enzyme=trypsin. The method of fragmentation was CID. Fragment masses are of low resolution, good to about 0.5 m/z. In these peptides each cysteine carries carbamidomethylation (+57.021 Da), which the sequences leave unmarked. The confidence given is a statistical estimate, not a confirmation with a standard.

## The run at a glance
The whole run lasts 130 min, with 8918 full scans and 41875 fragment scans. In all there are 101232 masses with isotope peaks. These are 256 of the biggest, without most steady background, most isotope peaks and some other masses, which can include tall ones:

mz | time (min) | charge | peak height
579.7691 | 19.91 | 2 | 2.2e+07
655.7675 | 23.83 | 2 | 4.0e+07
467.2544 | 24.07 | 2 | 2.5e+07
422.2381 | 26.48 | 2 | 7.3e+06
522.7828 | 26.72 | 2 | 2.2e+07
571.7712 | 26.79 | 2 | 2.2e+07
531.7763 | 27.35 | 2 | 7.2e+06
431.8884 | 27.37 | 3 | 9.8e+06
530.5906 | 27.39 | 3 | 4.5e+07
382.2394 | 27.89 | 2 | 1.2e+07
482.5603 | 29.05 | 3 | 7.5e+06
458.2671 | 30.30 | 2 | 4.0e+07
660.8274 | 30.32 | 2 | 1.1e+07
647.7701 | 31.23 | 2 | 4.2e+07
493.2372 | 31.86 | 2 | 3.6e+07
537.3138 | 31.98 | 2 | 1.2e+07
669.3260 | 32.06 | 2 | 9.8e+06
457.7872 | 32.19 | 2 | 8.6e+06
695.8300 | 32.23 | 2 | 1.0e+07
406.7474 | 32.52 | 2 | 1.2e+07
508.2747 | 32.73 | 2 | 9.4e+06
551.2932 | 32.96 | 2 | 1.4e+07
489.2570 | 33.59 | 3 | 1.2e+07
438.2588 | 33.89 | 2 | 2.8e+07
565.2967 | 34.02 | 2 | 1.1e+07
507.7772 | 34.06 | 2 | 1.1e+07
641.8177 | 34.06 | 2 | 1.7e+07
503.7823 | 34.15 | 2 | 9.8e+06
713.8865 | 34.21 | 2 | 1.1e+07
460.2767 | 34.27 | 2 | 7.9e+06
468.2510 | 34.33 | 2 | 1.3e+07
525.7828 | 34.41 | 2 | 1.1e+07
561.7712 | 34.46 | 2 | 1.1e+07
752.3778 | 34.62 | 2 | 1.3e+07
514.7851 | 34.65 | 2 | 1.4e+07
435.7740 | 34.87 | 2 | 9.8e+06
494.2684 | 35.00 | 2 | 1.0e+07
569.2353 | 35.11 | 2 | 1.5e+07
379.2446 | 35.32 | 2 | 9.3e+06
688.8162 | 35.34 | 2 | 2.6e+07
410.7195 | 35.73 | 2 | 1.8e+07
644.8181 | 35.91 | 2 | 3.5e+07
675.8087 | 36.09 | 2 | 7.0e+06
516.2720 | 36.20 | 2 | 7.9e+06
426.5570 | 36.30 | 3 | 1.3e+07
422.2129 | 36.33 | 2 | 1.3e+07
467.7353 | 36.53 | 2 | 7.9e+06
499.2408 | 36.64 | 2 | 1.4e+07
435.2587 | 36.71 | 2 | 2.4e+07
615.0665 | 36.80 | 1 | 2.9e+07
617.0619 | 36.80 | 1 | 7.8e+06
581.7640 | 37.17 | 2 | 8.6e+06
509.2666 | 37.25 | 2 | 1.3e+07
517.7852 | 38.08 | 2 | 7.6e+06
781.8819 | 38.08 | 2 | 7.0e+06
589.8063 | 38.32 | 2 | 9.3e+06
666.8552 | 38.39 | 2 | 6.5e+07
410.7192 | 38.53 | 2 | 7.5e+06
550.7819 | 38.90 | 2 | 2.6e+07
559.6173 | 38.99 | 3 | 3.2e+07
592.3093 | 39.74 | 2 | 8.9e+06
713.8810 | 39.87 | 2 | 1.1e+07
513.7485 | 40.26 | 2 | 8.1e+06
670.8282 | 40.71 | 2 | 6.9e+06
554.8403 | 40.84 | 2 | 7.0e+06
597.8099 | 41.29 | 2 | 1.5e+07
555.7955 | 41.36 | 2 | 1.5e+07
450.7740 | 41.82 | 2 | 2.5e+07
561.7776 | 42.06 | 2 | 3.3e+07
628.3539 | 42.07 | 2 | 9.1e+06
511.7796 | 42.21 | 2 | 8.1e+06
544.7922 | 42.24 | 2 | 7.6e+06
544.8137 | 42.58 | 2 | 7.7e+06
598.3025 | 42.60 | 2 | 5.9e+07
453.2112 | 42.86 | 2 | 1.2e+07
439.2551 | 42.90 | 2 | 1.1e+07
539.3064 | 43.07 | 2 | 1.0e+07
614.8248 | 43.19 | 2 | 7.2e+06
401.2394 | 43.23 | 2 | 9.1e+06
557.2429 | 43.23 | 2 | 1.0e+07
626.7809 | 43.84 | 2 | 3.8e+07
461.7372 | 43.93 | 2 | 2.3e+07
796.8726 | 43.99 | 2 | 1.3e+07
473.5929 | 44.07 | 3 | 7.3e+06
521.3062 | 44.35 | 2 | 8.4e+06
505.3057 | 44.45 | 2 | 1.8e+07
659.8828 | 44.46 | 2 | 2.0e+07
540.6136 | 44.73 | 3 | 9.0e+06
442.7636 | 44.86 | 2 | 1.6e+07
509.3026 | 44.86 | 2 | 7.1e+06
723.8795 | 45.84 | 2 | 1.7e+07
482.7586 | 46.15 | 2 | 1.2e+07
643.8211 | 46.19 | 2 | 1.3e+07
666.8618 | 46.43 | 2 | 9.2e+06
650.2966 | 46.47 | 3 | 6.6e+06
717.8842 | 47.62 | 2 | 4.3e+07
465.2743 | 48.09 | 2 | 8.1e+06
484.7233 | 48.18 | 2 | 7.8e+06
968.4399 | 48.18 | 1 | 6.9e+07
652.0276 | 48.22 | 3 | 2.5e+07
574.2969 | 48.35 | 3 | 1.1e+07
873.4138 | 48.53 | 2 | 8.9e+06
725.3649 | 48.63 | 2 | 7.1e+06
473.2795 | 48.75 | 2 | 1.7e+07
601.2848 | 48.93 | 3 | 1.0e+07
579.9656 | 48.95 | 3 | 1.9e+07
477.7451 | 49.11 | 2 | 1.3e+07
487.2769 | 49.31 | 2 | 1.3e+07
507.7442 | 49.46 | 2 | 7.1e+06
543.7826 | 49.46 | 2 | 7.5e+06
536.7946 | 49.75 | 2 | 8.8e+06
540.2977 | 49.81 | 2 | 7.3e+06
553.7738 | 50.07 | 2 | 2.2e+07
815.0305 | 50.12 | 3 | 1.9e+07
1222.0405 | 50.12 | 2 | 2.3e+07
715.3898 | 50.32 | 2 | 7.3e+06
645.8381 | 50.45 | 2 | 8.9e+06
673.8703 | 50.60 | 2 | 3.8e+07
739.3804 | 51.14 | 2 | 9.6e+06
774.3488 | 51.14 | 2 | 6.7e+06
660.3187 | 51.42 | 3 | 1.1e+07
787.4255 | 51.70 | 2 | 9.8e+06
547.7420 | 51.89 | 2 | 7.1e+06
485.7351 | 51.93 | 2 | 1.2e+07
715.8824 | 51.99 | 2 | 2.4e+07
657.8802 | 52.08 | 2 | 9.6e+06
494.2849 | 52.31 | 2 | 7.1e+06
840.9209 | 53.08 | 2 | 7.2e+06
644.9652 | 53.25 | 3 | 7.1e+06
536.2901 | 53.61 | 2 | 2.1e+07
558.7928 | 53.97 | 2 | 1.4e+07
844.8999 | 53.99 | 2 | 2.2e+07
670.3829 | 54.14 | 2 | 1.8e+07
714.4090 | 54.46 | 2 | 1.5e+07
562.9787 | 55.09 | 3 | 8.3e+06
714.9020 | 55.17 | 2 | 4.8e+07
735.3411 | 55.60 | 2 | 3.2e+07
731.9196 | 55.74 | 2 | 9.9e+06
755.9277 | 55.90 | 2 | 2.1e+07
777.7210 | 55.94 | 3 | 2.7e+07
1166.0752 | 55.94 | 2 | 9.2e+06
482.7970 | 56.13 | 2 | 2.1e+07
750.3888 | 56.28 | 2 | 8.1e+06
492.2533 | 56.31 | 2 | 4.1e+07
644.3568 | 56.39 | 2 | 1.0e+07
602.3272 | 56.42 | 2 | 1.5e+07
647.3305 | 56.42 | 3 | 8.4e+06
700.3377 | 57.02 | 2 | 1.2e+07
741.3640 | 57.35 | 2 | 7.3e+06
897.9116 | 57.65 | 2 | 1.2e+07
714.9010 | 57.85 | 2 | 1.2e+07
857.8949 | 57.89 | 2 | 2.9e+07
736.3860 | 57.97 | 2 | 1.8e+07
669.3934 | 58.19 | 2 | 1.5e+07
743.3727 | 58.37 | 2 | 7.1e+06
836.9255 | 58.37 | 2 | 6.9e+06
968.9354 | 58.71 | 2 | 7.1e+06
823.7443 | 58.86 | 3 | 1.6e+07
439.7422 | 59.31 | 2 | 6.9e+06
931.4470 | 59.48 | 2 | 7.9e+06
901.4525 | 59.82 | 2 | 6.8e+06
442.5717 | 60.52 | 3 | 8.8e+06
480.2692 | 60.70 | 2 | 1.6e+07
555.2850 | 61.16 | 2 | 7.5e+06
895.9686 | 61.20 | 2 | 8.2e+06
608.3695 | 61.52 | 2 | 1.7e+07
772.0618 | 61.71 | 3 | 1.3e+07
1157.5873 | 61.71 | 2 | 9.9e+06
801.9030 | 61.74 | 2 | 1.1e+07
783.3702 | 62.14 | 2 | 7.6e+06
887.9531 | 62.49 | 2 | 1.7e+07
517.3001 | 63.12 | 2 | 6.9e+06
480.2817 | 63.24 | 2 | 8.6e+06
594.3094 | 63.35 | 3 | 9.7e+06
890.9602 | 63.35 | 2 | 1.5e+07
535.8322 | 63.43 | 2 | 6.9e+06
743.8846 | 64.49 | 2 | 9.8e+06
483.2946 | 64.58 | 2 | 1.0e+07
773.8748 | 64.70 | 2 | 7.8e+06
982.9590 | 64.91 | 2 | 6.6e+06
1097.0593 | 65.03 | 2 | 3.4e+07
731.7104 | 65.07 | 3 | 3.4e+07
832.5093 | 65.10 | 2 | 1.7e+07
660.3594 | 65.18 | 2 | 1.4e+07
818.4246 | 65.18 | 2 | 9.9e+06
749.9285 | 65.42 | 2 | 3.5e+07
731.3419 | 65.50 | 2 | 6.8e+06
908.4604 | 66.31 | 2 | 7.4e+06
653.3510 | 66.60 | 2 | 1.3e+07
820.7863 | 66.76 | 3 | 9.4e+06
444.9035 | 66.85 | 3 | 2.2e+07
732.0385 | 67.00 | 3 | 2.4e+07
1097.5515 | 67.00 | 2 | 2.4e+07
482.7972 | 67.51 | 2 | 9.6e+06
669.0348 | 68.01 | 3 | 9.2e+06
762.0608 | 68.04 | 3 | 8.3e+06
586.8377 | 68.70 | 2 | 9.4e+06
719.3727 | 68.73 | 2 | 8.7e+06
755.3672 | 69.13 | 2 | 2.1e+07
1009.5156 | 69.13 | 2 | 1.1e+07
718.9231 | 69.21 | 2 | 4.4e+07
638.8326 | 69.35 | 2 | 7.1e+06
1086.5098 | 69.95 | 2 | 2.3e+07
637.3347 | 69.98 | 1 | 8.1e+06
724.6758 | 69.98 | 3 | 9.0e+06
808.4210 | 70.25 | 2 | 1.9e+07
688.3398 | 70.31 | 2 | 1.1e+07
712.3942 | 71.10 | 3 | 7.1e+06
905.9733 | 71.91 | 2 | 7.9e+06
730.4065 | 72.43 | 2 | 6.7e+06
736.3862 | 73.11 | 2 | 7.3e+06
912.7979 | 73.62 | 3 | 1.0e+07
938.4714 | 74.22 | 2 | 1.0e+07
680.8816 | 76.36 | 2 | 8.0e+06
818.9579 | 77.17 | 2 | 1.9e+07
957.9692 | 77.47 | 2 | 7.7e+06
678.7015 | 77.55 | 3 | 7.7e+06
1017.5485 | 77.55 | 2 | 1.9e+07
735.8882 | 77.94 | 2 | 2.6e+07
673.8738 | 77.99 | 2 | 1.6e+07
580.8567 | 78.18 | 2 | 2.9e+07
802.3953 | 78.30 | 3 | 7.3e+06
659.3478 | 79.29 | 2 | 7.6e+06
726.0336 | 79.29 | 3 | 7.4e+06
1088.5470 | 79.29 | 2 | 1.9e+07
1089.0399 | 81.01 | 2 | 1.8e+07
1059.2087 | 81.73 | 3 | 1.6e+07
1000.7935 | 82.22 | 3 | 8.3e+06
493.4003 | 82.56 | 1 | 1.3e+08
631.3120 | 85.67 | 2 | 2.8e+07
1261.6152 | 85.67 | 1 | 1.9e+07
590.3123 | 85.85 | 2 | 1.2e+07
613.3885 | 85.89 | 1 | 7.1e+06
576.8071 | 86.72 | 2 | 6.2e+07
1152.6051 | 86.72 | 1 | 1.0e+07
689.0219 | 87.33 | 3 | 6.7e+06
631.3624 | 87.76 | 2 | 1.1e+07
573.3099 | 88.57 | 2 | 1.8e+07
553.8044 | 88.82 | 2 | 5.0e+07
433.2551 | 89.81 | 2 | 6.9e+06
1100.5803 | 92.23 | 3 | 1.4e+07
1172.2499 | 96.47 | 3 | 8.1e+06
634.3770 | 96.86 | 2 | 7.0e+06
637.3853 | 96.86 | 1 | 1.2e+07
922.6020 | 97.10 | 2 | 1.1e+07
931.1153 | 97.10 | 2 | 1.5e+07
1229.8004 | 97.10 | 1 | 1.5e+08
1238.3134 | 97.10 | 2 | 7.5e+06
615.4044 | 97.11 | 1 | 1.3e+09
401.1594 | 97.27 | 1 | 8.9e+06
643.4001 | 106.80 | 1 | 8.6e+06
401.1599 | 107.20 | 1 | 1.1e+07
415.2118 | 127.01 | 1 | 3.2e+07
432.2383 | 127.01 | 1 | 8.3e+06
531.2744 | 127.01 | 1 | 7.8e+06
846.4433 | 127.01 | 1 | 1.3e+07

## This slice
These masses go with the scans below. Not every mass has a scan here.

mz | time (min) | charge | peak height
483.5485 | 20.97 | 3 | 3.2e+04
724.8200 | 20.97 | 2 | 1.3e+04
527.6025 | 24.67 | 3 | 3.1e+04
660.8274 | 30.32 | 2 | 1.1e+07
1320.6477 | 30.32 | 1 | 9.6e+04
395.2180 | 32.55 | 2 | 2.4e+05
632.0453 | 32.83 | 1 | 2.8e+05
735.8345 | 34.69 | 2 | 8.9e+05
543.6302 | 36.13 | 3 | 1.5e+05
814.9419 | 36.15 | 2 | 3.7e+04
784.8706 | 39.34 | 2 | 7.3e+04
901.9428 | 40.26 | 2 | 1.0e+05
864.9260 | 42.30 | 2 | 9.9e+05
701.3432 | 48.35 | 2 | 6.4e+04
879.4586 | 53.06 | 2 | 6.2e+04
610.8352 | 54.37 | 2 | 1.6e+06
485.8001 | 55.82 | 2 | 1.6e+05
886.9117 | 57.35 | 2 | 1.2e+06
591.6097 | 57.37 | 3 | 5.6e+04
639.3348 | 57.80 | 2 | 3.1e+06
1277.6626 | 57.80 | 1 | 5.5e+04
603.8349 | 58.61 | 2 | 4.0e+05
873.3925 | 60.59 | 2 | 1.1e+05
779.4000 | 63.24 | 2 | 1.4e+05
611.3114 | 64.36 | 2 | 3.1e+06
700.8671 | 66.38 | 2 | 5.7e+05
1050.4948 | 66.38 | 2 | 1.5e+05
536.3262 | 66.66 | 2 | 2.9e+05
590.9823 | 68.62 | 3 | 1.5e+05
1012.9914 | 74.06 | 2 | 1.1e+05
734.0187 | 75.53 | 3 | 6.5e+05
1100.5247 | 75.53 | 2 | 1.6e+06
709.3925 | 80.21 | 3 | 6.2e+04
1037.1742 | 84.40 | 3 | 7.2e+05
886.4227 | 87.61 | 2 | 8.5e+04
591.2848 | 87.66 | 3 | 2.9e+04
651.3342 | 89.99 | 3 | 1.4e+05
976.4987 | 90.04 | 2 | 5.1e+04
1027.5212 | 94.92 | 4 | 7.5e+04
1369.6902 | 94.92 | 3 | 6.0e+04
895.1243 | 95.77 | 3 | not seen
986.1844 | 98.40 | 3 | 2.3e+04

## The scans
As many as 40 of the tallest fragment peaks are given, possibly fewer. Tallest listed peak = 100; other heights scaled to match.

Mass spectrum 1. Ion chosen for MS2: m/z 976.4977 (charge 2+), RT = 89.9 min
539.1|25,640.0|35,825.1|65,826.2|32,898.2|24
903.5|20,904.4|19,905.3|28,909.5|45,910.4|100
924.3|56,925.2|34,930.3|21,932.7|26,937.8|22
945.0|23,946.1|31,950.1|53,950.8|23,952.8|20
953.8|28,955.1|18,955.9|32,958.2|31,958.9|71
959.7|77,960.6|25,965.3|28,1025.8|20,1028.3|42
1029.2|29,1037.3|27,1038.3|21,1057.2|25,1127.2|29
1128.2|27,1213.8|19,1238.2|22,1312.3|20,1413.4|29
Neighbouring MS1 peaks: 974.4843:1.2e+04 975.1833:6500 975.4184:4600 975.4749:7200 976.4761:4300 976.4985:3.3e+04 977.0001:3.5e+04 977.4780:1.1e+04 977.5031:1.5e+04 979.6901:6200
Top hit: TEEELIEAIVNATTGAYK
Conf.: fairly high
What each peak is:
ion	m/z
y5	539.1
y6	640.0
y8	825.1
y9	924.3
y10	1037.3
b9	1028.3
b10	1127.2
b12	1312.3
b13	1413.4
y8 13C	826.2
y9 13C	925.2
b9 13C	1029.2
y10 13C	1038.3

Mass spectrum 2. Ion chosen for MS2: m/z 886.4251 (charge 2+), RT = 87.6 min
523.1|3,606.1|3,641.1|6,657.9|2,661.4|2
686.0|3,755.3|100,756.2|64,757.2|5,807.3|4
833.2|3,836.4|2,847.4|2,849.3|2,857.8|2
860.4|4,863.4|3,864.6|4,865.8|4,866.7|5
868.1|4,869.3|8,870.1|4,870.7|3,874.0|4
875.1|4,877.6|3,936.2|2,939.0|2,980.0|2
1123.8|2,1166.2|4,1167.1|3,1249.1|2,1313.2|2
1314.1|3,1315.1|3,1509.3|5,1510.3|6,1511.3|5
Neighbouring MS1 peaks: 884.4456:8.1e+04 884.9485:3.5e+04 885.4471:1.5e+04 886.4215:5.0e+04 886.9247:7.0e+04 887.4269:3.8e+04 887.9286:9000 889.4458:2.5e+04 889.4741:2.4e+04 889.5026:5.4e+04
Top hit: YVPVFGEFFYDFNK
Conf.: high
What each peak is:
ion	m/z
y4	523.1
y5	686.0
y6	833.2
y9	1166.2
y10	1313.2
y12++	755.3
b5	606.1
b8	939.0
b10	1249.1
y9 13C	1167.1

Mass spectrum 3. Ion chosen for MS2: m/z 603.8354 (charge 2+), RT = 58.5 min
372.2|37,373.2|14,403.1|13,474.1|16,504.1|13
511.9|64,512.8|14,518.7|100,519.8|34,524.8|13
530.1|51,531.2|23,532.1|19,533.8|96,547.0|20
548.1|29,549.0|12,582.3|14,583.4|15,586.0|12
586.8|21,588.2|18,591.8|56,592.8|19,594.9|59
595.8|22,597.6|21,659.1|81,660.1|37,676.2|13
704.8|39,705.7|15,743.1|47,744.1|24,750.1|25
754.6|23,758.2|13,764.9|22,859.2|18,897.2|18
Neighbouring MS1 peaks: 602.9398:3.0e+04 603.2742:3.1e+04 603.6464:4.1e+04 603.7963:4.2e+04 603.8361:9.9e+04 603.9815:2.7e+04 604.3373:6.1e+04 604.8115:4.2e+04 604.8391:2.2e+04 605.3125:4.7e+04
Top hit: AIYTVGQWIR
Conf.: high
What each peak is:
ion	m/z
y3	474.1
y5	659.1
y8++	511.9
p-H2O++	594.9
y5 13C	660.1

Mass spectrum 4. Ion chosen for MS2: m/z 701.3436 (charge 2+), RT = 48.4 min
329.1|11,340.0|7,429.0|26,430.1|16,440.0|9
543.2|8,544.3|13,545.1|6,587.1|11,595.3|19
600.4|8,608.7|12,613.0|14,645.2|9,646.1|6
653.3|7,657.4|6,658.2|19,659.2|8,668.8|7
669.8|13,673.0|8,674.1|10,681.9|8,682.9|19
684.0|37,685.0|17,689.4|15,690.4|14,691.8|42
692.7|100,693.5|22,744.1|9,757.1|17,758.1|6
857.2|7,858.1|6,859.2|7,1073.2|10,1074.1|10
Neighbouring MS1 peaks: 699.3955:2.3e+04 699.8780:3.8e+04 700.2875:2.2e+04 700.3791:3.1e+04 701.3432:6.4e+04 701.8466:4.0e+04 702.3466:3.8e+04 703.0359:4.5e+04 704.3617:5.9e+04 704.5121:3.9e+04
Top hit: (+42.01)-ANDAMIVTNTPGR
Conf.: high
What each peak is:
ion	m/z
y3	329.1
y5	544.3
y6	645.2
y7	744.1
y8	857.2
y8++	429.0
b6	658.2
b7	757.1
b10	1073.2
p-H2O++	692.7
b6 13C	659.2
b7 13C	758.1

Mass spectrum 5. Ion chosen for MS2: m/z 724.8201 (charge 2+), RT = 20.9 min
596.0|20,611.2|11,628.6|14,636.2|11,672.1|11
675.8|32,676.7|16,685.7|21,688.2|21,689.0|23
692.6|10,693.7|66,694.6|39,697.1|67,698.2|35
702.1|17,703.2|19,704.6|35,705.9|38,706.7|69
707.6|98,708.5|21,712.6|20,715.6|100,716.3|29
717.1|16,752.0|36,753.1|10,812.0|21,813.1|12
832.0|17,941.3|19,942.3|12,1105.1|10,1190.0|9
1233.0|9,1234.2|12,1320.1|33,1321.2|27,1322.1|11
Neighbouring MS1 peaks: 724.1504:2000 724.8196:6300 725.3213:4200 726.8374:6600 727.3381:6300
Top hit: KSEYEDTGSGYGR
Conf.: high
What each peak is:
ion	m/z
y6	596.0
y7	697.1
y8	812.0
y9	941.3
y11	1233.0
y12	1320.1
b6	752.0
p-H2O++	715.6
y7 13C	698.2
b6 13C	753.1
y8 13C	813.1
y9 13C	942.3
y12 13C	1321.2

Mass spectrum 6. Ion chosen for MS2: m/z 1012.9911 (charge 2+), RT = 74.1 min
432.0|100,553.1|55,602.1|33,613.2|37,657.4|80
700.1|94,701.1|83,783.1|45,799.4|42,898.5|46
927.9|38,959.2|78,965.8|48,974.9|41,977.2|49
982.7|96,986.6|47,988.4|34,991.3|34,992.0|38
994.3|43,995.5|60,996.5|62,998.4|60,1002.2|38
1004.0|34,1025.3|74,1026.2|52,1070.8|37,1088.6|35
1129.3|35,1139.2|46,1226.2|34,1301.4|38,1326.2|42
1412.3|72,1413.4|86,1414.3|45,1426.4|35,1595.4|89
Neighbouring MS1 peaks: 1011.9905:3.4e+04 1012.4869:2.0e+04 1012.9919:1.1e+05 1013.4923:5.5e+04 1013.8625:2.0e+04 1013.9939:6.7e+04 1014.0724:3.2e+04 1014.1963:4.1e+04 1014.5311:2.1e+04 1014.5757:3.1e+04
Top hit: WVLDVGESNPDIFYTNR
Conf.: medium
What each peak is:
ion	m/z
y4	553.1
y5	700.1
y8	1025.3
y9	1139.2
y10	1226.2
y12	1412.3
b5	613.2
b7	799.4
p-H2O++	1004.0
y8 13C	1026.2

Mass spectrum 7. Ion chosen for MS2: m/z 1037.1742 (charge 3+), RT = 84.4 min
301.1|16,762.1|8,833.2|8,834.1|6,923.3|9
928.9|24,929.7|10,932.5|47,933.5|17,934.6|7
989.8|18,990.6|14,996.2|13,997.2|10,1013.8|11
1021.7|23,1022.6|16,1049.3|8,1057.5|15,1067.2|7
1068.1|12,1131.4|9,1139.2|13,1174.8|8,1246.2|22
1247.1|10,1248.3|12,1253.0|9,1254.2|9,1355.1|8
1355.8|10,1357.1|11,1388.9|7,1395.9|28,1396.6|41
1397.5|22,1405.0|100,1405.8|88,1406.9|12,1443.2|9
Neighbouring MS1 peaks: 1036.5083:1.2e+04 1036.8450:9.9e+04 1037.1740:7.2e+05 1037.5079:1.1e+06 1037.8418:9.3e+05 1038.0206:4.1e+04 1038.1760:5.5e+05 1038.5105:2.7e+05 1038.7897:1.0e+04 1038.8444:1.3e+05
Top hit: GPLENLADHLADPVNN(+0.98)NAWAYATNFVPGK
Conf.: very low
Lower-ranked matches: GPLENLADHLADPVNNN(+0.98)AWAYATNFVPGK [very low]; GPLENLADHLADPVN(+0.98)NNAWAYATNFVPGK [very low]
What each peak is (best match):
ion	m/z
y3	301.1
y7	762.1
y8	833.2
y9	996.2
y10	1067.2
y17++	932.5
y18++	989.8
y25++	1357.1
b11	1131.4
b12	1246.2
b18++	928.9
b19++	1021.7
b20++	1057.5
b21++	1139.2
b22++	1174.8
b25++	1355.8
b26++	1405.0
y10-H2O	1049.3
y17-H2O++	923.3
b26-H2O++	1395.9
y9 13C	997.2
b12 13C	1247.1

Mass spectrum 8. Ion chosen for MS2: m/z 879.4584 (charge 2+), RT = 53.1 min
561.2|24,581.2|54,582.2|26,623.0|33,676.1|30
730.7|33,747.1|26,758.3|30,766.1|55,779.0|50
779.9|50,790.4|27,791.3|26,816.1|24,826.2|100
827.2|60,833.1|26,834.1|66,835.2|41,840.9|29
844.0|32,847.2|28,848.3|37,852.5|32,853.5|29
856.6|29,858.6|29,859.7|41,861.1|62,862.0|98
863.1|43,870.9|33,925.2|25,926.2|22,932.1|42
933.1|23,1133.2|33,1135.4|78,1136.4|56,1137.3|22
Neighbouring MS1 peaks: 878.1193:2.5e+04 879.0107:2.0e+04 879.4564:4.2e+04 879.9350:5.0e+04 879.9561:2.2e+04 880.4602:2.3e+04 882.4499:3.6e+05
Top hit: YSDEQPLVSSAPLPVR
Conf.: fairly high
What each peak is:
ion	m/z
y5	581.2
y8	826.2
y9	925.2
y11	1135.4
b5	623.0
b7	833.1
b7-NH3	816.1
y5 13C	582.2
y8 13C	827.2
y11 13C	1136.4

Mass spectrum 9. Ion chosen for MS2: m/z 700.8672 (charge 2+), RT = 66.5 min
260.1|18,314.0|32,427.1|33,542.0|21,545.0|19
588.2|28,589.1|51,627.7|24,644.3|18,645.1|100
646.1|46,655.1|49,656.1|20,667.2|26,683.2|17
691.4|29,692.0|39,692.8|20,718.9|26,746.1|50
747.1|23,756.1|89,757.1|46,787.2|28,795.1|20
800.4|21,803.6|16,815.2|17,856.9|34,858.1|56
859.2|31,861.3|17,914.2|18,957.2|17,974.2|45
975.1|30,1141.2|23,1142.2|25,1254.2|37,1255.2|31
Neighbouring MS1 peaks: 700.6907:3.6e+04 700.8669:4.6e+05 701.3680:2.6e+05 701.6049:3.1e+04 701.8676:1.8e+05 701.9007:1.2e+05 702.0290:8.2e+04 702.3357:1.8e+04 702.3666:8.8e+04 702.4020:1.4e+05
Top hit: (+42.01)-AEAIDLTGDGGVIK
Conf.: high
What each peak is:
ion	m/z
y2	260.1
y6	588.2
y7	645.1
y8	746.1
y10	974.2
y13++	644.3
b3	314.0
b4	427.1
b5	542.0
b6	655.1
b7	756.1
b12	1141.2
b13	1254.2
b8-H2O	795.1
y10-NH3 or a10	957.2
p-H2O++	692.0
y7 13C	646.1
b6 13C	656.1
y8 13C	747.1
b7 13C	757.1
y10 13C	975.1
b13 13C	1255.2

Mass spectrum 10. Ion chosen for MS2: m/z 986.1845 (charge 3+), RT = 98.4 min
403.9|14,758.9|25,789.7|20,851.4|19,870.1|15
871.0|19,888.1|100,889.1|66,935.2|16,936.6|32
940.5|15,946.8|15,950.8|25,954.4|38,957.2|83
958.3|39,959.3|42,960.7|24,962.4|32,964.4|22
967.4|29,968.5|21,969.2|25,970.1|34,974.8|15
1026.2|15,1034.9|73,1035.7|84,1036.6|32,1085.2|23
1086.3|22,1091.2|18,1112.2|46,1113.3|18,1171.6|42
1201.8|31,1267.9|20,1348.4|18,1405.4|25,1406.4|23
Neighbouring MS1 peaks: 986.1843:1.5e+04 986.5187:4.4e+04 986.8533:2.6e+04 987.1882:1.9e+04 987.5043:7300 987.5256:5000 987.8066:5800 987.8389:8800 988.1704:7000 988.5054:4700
Top hit: AFADALDAIPMALAENSGLQPIETLSAVK
Conf.: low
What each peak is:
ion	m/z
y4	403.9
y9	957.2
y10	1085.2
y20++	1034.9
y21++	1091.2
b9	888.1
b17++	851.4
b19++	936.6
b28++	1405.4
b9-H2O	870.1
b10-H2O	967.4
b9 13C	889.1
y9 13C	958.3
b10-H2O 13C	968.5

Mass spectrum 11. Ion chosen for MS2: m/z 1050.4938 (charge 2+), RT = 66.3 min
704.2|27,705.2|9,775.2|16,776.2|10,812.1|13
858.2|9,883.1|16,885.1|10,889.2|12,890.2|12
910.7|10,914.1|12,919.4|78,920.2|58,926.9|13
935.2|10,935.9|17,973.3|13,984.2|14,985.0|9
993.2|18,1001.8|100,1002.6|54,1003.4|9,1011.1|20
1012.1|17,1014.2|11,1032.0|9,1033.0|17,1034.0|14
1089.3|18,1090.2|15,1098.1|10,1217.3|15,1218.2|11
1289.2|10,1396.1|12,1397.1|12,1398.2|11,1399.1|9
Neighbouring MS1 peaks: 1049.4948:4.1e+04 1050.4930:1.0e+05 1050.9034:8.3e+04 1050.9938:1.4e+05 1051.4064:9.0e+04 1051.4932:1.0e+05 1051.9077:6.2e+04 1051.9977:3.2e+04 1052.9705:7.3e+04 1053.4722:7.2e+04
Top hit: FDPCYEAGASLNAPDVVFK
Conf.: fairly high
What each peak is:
ion	m/z
y6	704.2
y7	775.2
y8	889.2
y10	1089.3
y12	1217.3
y17++	919.4
b6	812.1
b7	883.1
b9	1011.1
b10	1098.1
b13	1396.1
b9-H2O	993.2
y6 13C	705.2
y7 13C	776.2
y10 13C	1090.2
y12 13C	1218.2
b13 13C	1397.1

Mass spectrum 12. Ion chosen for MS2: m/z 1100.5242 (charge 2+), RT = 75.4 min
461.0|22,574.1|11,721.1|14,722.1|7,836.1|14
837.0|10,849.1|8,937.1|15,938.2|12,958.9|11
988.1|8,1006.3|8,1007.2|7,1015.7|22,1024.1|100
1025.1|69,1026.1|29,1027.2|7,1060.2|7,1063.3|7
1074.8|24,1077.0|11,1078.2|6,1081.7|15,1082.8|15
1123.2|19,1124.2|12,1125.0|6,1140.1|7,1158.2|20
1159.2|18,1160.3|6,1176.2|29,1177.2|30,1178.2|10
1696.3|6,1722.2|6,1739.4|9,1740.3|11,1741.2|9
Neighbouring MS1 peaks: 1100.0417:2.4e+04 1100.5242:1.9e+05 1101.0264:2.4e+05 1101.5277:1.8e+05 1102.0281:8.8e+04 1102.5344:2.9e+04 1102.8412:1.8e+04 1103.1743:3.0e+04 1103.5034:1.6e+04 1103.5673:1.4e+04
Top hit: GILGYTEDDLVSTDFIGDNR
Conf.: high
What each peak is:
ion	m/z
y4	461.0
y5	574.1
y6	721.1
y7	836.1
y8	937.1
y9	1024.1
y10	1123.2
y15	1696.3
y17++	958.9
y18++	1015.7
b8	849.1
b10	1077.0
b11	1176.2
b16	1739.4
b10-NH3	1060.2
b11-H2O	1158.2
y6 13C	722.1
y7 13C	837.0
y9 13C	1025.1
b10 13C	1078.2
y10 13C	1124.2
b11-H2O 13C	1159.2
b16 13C	1740.3

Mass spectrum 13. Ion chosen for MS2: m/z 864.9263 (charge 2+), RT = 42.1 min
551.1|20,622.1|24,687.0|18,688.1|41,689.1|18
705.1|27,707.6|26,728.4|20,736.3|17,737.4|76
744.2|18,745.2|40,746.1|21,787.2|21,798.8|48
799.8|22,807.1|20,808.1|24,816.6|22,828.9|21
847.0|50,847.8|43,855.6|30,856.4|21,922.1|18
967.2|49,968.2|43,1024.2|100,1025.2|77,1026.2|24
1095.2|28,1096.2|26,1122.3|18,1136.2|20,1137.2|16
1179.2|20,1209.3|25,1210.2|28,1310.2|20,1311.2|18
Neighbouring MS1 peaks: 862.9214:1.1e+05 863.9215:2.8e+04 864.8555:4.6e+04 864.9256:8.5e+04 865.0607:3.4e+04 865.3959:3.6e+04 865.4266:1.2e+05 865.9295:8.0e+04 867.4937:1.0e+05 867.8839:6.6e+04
Top hit: GVVYTNAGPTFASESTK
Conf.: high
What each peak is:
ion	m/z
y5	551.1
y6	622.1
y9	967.2
y10	1024.2
y11	1095.2
y12	1209.3
y13	1310.2
y14++	737.4
b7	705.1
b7-H2O	687.0
b7-NH3	688.1
b8-H2O	744.2
p-H2O++	855.6
b7-NH3 13C	689.1
y10 13C	1025.2
y13 13C	1311.2

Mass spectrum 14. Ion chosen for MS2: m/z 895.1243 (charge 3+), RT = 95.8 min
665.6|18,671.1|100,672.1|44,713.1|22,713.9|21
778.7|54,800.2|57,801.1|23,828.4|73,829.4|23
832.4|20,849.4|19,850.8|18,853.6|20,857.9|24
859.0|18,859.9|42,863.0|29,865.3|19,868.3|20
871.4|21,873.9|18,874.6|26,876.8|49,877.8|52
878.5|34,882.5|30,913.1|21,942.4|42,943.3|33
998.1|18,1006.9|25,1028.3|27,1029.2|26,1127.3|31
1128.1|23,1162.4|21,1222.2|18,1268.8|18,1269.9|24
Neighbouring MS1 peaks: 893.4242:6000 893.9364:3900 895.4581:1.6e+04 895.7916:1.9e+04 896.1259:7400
Top hit: AM(+15.99)SAYGYEIVQTLIVDIEPDVNVK
Conf.: low
What each peak is:
ion	m/z
y6	671.1
y7	800.2
y8	913.1
y9	1028.3
y10	1127.3
b12++	665.6
b14++	778.7
b15++	828.4
b17++	942.4
b18++	1006.9
b21++	1162.4
y15-H2O++	832.4
b16-H2O++	876.8
y6 13C	672.1
y7 13C	801.1
y10 13C	1128.1

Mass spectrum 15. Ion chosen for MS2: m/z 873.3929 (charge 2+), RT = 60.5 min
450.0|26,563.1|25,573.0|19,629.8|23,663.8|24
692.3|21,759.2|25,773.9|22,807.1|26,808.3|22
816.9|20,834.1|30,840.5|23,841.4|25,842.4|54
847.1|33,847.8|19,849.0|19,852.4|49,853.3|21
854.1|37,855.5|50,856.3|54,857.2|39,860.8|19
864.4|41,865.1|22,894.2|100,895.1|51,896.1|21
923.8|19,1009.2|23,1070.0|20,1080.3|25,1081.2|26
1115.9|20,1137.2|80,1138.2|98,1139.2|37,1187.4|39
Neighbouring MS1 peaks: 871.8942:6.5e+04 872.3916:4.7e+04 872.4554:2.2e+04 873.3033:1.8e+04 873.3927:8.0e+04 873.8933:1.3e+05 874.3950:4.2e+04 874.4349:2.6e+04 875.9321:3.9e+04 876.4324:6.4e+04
Top hit: YGSDSVGWSDEIQFR
Conf.: high
What each peak is:
ion	m/z
y3	450.0
y4	563.1
y5	692.3
y6	807.1
y7	894.2
y8	1080.3
y9	1137.2
b8	852.4
b8-H2O	834.1
p-H2O++	864.4
b8 13C	853.3
y7 13C	895.1

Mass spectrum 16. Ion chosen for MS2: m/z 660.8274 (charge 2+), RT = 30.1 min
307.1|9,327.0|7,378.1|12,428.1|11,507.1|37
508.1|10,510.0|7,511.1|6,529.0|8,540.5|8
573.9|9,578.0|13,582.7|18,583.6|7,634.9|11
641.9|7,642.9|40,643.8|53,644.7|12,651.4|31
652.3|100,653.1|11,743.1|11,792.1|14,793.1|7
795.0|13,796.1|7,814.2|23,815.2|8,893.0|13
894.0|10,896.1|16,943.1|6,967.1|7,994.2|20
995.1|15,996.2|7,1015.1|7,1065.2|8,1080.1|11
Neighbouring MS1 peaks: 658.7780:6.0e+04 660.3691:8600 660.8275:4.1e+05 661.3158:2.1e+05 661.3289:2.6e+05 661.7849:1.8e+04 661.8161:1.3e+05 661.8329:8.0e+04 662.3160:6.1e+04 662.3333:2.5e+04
Top hit: GVVATTDVAEACK
Conf.: high
What each peak is:
ion	m/z
y2	307.1
y3	378.1
y4	507.1
y5	578.0
y7	792.1
y8	893.0
y9	994.2
y10	1065.2
y11++	582.7
b4	327.0
b5	428.1
b6	529.0
b8	743.1
b9	814.2
b10	943.1
p-H2O++	651.4
y4 13C	508.1
y7 13C	793.1
b9 13C	815.2
y9 13C	995.1

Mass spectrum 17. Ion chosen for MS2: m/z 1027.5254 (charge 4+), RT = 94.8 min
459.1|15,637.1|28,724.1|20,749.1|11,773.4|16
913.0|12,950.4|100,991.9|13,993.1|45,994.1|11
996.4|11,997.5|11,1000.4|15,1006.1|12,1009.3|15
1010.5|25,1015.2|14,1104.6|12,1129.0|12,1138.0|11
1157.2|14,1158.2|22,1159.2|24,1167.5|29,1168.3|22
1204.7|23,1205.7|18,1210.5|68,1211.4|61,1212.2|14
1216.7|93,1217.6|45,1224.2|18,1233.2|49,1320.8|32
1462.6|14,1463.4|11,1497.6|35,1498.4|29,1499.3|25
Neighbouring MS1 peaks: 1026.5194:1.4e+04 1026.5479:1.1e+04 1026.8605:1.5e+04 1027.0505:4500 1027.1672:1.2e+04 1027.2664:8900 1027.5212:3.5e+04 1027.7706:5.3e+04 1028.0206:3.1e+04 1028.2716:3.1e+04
Top hit: VIFVPDYNVSVAELLIPASELSQHISTAGMEASGTSNMK picked at isotope +1
Conf.: very low
Lower-ranked matches: VVFIPDYNVSVAELLIPASELSQHISTAGMEASGTSNMK picked at isotope +1 [very low]; VIFVPDYN(+0.98)VSVAELLIPASELSQHISTAGMEASGTSNMK [very low]
What each peak is (best match):
ion	m/z
y6	637.1
y7	724.1
y23++	1167.5
y24++	1224.2
y35+++	1216.7
b4	459.1
b11	1233.2
b27++	1462.6
b28++	1497.6

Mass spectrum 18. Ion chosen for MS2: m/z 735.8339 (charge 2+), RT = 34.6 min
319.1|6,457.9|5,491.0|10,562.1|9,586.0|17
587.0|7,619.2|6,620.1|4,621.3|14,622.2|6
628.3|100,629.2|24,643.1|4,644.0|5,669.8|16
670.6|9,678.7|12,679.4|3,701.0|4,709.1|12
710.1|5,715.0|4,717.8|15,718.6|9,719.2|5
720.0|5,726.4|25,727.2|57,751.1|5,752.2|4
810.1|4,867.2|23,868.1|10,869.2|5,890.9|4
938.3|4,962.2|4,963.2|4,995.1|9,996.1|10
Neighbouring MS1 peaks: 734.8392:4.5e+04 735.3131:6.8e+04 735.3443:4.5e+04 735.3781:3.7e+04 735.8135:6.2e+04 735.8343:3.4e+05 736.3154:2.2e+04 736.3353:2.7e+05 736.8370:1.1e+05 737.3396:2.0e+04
Top hit: GGTPYGAGTFAGDGSR
Conf.: high
What each peak is:
ion	m/z
y3	319.1
y5	491.0
y6	562.1
y7	709.1
y8	810.1
y9	867.2
y10	938.3
y13++	628.3
y14++	678.7
y14-H2O++	669.8
b5-H2O	457.9
b7-H2O	586.0
b8-H2O	643.1
b11-H2O	962.2
y7 13C	710.1
y9 13C	868.1

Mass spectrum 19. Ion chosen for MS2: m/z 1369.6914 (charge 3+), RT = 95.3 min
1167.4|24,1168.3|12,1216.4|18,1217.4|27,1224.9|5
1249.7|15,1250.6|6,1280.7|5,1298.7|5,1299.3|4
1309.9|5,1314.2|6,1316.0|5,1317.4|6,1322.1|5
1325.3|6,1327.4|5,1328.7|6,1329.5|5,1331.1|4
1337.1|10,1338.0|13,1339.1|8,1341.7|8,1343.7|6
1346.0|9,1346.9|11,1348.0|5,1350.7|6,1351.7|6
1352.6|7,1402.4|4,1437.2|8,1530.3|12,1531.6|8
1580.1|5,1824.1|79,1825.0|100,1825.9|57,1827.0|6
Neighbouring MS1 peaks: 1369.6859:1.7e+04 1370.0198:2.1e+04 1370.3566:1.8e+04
Top hit: VIFVPDYNVSVAELLIPASELSQHISTAGMEASGTSNMK picked at isotope +1
Conf.: low
What each peak is:
ion	m/z
y23++	1167.4
y25++	1280.7
y26++	1337.1
y28++	1437.2
y30++	1530.3
y35++	1824.1
y36+++	1249.7

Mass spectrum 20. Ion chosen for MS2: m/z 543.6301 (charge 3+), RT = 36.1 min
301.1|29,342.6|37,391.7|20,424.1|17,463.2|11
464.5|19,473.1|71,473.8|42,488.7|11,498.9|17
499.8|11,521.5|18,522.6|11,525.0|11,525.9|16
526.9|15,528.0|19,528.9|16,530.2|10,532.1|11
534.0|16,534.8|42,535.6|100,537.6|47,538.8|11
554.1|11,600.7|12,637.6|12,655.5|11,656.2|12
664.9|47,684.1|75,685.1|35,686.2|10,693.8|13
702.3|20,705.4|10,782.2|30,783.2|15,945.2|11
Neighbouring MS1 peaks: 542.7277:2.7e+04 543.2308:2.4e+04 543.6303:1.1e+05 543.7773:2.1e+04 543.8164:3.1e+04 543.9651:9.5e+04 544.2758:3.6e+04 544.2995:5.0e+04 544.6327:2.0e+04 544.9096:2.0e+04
Top hit: RGNLIVEYPGTQPGK
Conf.: high
What each peak is:
ion	m/z
y3	301.1
y5	530.2
y7	684.1
y7++	342.6
y9++	488.7
b5	554.1
b7	782.2
b7++	391.7
b8	945.2
b8++	473.1
b9++	521.5
b11++	600.7
b12++	664.9
y8++ or b4-NH3	424.1
p-H2O+++	537.6
y7 13C	685.1
b7 13C	783.2

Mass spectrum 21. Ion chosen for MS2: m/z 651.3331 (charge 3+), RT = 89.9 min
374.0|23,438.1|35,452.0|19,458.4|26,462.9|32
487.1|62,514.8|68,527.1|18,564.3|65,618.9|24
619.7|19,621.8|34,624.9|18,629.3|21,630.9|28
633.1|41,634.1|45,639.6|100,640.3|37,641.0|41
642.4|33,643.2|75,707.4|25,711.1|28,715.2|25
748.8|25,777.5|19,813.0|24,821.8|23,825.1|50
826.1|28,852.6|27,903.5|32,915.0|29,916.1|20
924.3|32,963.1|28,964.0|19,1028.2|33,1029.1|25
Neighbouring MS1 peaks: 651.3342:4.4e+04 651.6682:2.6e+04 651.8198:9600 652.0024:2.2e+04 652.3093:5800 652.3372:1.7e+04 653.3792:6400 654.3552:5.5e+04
Same neutral mass as scan 1, in a different charge state and at about the same time. The peaks in common include scan 1's b9, y6, y8 and y9.
Top hit: TEEELIEAIVNATTGAYK
Conf.: fairly high
What each peak is:
ion	m/z
y4	438.1
y6	640.3
y7	711.1
y8	825.1
y9	924.3
y9++	462.9
y12++	618.9
b6	715.2
b8	915.0
b9	1028.2
b9++	514.8
b10++	564.3
b13++	707.4
b16++	821.8
b17++	903.5
b14-H2O++	748.8
b15-H2O++	777.5
b16-H2O++	813.0
y8 13C	826.1
b8 13C	916.1
b9 13C	1029.1

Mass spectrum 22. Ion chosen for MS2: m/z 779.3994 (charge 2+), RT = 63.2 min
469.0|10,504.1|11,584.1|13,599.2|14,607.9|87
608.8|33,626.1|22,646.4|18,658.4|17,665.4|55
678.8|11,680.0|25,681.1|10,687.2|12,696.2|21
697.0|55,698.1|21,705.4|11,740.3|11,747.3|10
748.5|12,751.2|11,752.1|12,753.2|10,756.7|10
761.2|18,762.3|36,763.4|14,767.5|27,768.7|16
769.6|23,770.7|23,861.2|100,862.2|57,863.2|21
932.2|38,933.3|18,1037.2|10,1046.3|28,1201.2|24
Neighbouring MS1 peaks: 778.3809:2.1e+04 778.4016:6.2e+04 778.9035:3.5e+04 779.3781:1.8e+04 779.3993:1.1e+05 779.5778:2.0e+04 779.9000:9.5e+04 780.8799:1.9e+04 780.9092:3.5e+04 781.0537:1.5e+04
Top hit: LDDPANAPFLESIR
Conf.: fairly high
What each peak is:
ion	m/z
y4	504.1
y7	861.2
y8	932.2
y9	1046.3
y11++	607.9
y12++	665.4
b6	626.1
b7	697.0
y6-NH3	747.3
b7-NH3	680.0
b10-NH3	1037.2
b7-NH3 13C	681.1
b7 13C	698.1
y7 13C	862.2
y8 13C	933.3

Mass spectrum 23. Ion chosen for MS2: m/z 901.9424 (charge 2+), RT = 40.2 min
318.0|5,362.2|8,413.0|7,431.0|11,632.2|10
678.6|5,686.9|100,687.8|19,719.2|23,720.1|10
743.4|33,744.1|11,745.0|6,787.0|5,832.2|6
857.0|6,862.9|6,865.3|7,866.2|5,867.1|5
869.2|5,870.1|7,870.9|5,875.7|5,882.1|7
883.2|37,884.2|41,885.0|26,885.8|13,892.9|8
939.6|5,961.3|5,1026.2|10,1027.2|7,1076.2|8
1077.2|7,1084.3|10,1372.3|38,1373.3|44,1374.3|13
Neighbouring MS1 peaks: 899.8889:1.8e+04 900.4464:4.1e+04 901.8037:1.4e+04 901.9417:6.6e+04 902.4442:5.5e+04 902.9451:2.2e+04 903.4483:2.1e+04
Top hit: STELPAQDEISGNVGASK
Conf.: fairly high
What each peak is:
ion	m/z
y4	362.2
y7	632.2
y8	719.2
y9	832.2
y10	961.3
y11	1076.2
y14	1372.3
y14++	686.9
y15++	743.4
b3	318.0
b4	431.0
b10	1084.3
b4-H2O	413.0
p-H2O++	892.9
y8 13C	720.1

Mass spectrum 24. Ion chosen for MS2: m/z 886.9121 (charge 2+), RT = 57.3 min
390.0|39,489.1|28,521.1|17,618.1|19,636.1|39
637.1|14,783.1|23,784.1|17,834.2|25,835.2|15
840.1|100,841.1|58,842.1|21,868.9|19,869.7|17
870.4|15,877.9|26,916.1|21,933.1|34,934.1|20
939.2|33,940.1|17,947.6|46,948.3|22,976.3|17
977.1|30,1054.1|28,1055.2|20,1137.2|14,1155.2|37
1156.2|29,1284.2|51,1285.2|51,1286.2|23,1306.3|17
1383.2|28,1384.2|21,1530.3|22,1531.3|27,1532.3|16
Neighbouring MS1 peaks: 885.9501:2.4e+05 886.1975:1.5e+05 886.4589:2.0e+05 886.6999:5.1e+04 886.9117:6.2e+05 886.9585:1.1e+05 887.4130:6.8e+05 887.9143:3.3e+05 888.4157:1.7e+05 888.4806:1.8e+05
Top hit: NQFVETDVGFDTICK
Conf.: high
What each peak is:
ion	m/z
y4	521.1
y5	636.1
y6	783.1
y7	840.1
y8	939.2
y9	1054.1
y10	1155.2
y11	1284.2
y12	1383.2
y13	1530.3
b3	390.0
b4	489.1
b5	618.1
b7	834.2
b8	933.1
b10	1137.2
b8-NH3	916.1
p-H2O++	877.9
y5 13C	637.1
b7 13C	835.2
y7 13C	841.1
b8 13C	934.1
y8 13C	940.1
y9 13C	1055.2
y10 13C	1156.2
y11 13C	1285.2
y12 13C	1384.2

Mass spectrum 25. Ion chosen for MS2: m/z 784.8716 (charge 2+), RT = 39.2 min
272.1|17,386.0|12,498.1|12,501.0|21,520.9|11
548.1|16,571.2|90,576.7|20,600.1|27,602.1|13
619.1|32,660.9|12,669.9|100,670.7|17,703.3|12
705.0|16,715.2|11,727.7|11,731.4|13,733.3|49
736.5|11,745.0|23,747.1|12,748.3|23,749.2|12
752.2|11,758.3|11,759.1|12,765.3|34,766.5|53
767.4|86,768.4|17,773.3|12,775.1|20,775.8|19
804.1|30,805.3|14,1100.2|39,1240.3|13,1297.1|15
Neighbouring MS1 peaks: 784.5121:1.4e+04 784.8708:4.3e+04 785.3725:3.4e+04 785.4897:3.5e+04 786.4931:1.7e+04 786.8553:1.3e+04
Top hit: TEVGYSQGFVDNPR
Conf.: high
What each peak is:
ion	m/z
y2	272.1
y3	386.0
y4	501.0
y5	600.1
y7	804.1
y12++	669.9
b7	765.3
y12-H2O++	660.9
b6-H2O	619.1
y6 or b7-H2O	747.1
p-H2O++	775.8
y7 13C	805.3

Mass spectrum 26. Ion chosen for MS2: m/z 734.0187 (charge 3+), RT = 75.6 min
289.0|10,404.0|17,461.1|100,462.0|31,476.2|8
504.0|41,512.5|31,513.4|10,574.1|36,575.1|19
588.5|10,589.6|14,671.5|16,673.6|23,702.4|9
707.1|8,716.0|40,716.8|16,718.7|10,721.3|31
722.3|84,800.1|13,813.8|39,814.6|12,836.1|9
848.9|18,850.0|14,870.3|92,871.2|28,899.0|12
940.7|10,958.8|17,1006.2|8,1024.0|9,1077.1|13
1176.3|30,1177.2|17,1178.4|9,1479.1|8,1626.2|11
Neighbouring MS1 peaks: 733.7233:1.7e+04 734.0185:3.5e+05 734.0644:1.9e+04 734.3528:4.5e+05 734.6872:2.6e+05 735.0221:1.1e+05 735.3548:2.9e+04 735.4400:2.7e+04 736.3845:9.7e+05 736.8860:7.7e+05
The same neutral mass as scan 12, at another charge and at about the same time. The peaks in common include that scan's b10, b11, y4, y5, y6, y7, y9 and y17++.
Top hit: GILGYTEDDLVSTDFIGDNR
Conf.: high
What each peak is:
ion	m/z
y2	289.0
y3	404.0
y4	461.1
y5	574.1
y6	721.3
y7	836.1
y9	1024.0
y9++	512.5
y15++	848.9
y17++	958.8
b5	504.0
b10	1077.1
b11	1176.3
b11++	588.5
b15++	813.8
b16++	870.3
b17++	899.0
b13-H2O++	673.6
a5	476.2
y4 13C	462.0
b11 13C	1177.2

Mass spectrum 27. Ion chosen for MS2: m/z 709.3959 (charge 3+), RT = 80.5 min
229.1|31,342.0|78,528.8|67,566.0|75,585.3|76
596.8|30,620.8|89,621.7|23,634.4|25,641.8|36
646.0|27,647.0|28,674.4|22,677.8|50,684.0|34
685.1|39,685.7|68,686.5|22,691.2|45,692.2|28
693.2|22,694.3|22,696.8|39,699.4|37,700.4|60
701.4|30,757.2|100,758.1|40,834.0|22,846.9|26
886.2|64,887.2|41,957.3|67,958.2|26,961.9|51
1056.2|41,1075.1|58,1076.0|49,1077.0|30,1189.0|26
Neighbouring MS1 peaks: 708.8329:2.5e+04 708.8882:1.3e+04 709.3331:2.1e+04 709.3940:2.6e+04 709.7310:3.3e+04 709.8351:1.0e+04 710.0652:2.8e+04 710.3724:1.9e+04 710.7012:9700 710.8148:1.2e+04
Top hit: TAQVSASLQAVLAEPETLIGK
Conf.: fairly high
What each peak is:
ion	m/z
y7	757.2
b11	1056.2
b11++	528.8
b14++	685.7
b19++	961.9
y11++ or b12++	585.3
y12++ or b13++	620.8
b9 or y8	886.2
y9 or b10	957.3

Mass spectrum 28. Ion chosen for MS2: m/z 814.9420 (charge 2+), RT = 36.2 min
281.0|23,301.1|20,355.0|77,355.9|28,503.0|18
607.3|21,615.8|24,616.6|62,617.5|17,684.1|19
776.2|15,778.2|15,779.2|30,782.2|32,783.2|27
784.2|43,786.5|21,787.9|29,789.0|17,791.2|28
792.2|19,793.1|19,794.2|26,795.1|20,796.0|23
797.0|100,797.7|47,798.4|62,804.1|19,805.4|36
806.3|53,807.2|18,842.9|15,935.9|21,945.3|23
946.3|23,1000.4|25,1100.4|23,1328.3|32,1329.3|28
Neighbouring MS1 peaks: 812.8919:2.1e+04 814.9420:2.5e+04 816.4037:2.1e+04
Top hit: RGNLIVEYPGTQPGK
Conf.: low
What each peak is:
ion	m/z
y3	301.1
y7	684.1
b7	782.2
b8	945.3
b12	1328.3
b12 13C	1329.3

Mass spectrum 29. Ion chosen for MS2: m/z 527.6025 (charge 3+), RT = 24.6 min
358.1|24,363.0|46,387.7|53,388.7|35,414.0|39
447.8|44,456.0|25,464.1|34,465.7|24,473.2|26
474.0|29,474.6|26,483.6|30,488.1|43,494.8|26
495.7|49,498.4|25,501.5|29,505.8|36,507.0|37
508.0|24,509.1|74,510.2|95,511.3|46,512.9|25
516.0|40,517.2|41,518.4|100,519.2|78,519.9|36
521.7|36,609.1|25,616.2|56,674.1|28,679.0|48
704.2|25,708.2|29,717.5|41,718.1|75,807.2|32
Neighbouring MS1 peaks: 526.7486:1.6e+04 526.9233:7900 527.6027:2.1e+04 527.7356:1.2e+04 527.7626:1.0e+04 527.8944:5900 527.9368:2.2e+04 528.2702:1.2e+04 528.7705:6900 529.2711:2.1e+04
Top hit: KFTSEDVSAQNQVK
Conf.: high
What each peak is:
ion	m/z
y4	488.1
y5	616.2
y7++	387.7
y9++	494.8
b4	464.1
b6	708.2
b7	807.2
b8++	447.8
b9++	483.6
p-H2O+++	521.7

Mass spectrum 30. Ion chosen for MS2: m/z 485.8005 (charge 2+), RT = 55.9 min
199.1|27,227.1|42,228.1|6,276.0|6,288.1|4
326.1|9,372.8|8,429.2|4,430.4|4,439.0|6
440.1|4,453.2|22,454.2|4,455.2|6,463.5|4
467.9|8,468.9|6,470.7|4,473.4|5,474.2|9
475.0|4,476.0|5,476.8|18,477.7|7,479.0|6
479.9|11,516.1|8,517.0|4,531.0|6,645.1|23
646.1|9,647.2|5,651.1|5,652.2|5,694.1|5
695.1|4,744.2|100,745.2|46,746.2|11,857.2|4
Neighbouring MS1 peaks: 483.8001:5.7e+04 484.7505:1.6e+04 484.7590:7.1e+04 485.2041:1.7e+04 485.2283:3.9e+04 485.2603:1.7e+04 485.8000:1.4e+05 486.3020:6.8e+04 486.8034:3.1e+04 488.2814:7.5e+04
Top hit: ILVEDIIR
Conf.: high
What each peak is:
ion	m/z
y2	288.1
y4	516.1
y5	645.1
y6	744.2
y6++	372.8
y7++	429.2
b2	227.1
b3	326.1
b4	455.2
a2	199.1
p-H2O++	476.8
y5 13C	646.1
y6 13C	745.2

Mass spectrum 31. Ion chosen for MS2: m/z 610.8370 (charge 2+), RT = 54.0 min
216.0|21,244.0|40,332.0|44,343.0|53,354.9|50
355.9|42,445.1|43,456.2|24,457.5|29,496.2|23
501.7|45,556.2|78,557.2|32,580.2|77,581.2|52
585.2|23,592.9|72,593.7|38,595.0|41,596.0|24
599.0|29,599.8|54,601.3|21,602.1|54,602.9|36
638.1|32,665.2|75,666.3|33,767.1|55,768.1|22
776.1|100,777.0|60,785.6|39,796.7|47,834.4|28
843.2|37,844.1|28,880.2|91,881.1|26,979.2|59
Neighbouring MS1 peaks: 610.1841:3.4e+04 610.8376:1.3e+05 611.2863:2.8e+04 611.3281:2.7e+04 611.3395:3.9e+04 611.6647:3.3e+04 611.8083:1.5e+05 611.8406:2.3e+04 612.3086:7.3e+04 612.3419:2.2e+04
Top hit: no confident match

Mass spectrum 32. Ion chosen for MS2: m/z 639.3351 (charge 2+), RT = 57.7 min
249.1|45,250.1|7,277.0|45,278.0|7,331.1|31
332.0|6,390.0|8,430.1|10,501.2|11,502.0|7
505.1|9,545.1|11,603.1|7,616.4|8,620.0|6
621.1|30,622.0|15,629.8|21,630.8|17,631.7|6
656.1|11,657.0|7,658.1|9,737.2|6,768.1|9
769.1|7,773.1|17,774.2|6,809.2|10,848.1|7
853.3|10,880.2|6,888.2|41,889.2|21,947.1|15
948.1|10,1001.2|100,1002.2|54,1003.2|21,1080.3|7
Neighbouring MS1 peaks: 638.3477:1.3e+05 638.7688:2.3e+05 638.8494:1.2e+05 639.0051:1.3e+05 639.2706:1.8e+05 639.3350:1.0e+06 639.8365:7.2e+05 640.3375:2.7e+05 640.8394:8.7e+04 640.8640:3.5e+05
Top hit: YLLDDIDVSPK
Conf.: high
What each peak is:
ion	m/z
y3	331.1
y4	430.1
y5	545.1
y6	658.1
y7	773.1
y8	888.2
y9	1001.2
y9++	501.2
b2	277.0
b3	390.0
b4	505.1
b5	620.0
b7	848.1
b8	947.1
b5-NH3	603.1
a2	249.1
y7 13C	774.2
y8 13C	889.2
b8 13C	948.1
y9 13C	1002.2

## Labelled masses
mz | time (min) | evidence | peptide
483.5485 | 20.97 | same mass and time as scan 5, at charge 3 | KSEYEDTGSGYGR
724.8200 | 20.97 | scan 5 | KSEYEDTGSGYGR
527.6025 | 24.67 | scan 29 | KFTSEDVSAQNQVK
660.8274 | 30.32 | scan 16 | GVVATTDVAEACK
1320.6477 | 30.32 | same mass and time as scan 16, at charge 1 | GVVATTDVAEACK
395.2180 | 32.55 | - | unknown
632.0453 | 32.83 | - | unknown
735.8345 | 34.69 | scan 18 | GGTPYGAGTFAGDGSR
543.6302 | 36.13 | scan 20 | RGNLIVEYPGTQPGK
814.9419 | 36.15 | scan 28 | RGNLIVEYPGTQPGK (only a guess)
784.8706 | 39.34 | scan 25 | TEVGYSQGFVDNPR
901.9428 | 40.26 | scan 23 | STELPAQDEISGNVGASK
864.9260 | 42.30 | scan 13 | GVVYTNAGPTFASESTK
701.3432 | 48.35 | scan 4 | (+42.01)-ANDAMIVTNTPGR
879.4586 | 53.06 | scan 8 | YSDEQPLVSSAPLPVR
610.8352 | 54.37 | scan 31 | unknown
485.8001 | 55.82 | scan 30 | ILVEDIIR
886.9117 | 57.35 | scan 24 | NQFVETDVGFDTICK
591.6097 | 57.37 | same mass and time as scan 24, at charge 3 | NQFVETDVGFDTICK
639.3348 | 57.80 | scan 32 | YLLDDIDVSPK
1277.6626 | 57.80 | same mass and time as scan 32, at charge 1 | YLLDDIDVSPK
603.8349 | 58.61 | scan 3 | AIYTVGQWIR
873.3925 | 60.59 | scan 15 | YGSDSVGWSDEIQFR
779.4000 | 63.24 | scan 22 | LDDPANAPFLESIR
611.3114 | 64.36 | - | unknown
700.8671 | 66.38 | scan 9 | (+42.01)-AEAIDLTGDGGVIK
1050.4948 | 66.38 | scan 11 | FDPCYEAGASLNAPDVVFK
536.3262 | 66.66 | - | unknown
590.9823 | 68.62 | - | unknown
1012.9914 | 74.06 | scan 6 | WVLDVGESNPDIFYTNR (uncertain)
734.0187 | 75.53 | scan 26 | GILGYTEDDLVSTDFIGDNR
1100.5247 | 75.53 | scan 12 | GILGYTEDDLVSTDFIGDNR
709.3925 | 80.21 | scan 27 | TAQVSASLQAVLAEPETLIGK
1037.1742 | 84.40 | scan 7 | GPLENLADHLADPVNN(+0.98)NAWAYATNFVPGK (site uncertain)
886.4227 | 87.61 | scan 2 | YVPVFGEFFYDFNK
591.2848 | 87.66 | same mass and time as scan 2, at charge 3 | YVPVFGEFFYDFNK
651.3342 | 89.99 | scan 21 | TEEELIEAIVNATTGAYK
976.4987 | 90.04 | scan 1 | TEEELIEAIVNATTGAYK
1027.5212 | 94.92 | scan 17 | VIFVPDYNVSVAELLIPASELSQHISTAGMEASGTSNMK picked at isotope +1 (only a guess)
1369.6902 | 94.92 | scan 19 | VIFVPDYNVSVAELLIPASELSQHISTAGMEASGTSNMK picked at isotope +1 (uncertain)
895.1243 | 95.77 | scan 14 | AM(+15.99)SAYGYEIVQTLIVDIEPDVNVK (uncertain)
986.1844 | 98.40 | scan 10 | AFADALDAIPMALAENSGLQPIETLSAVK (uncertain)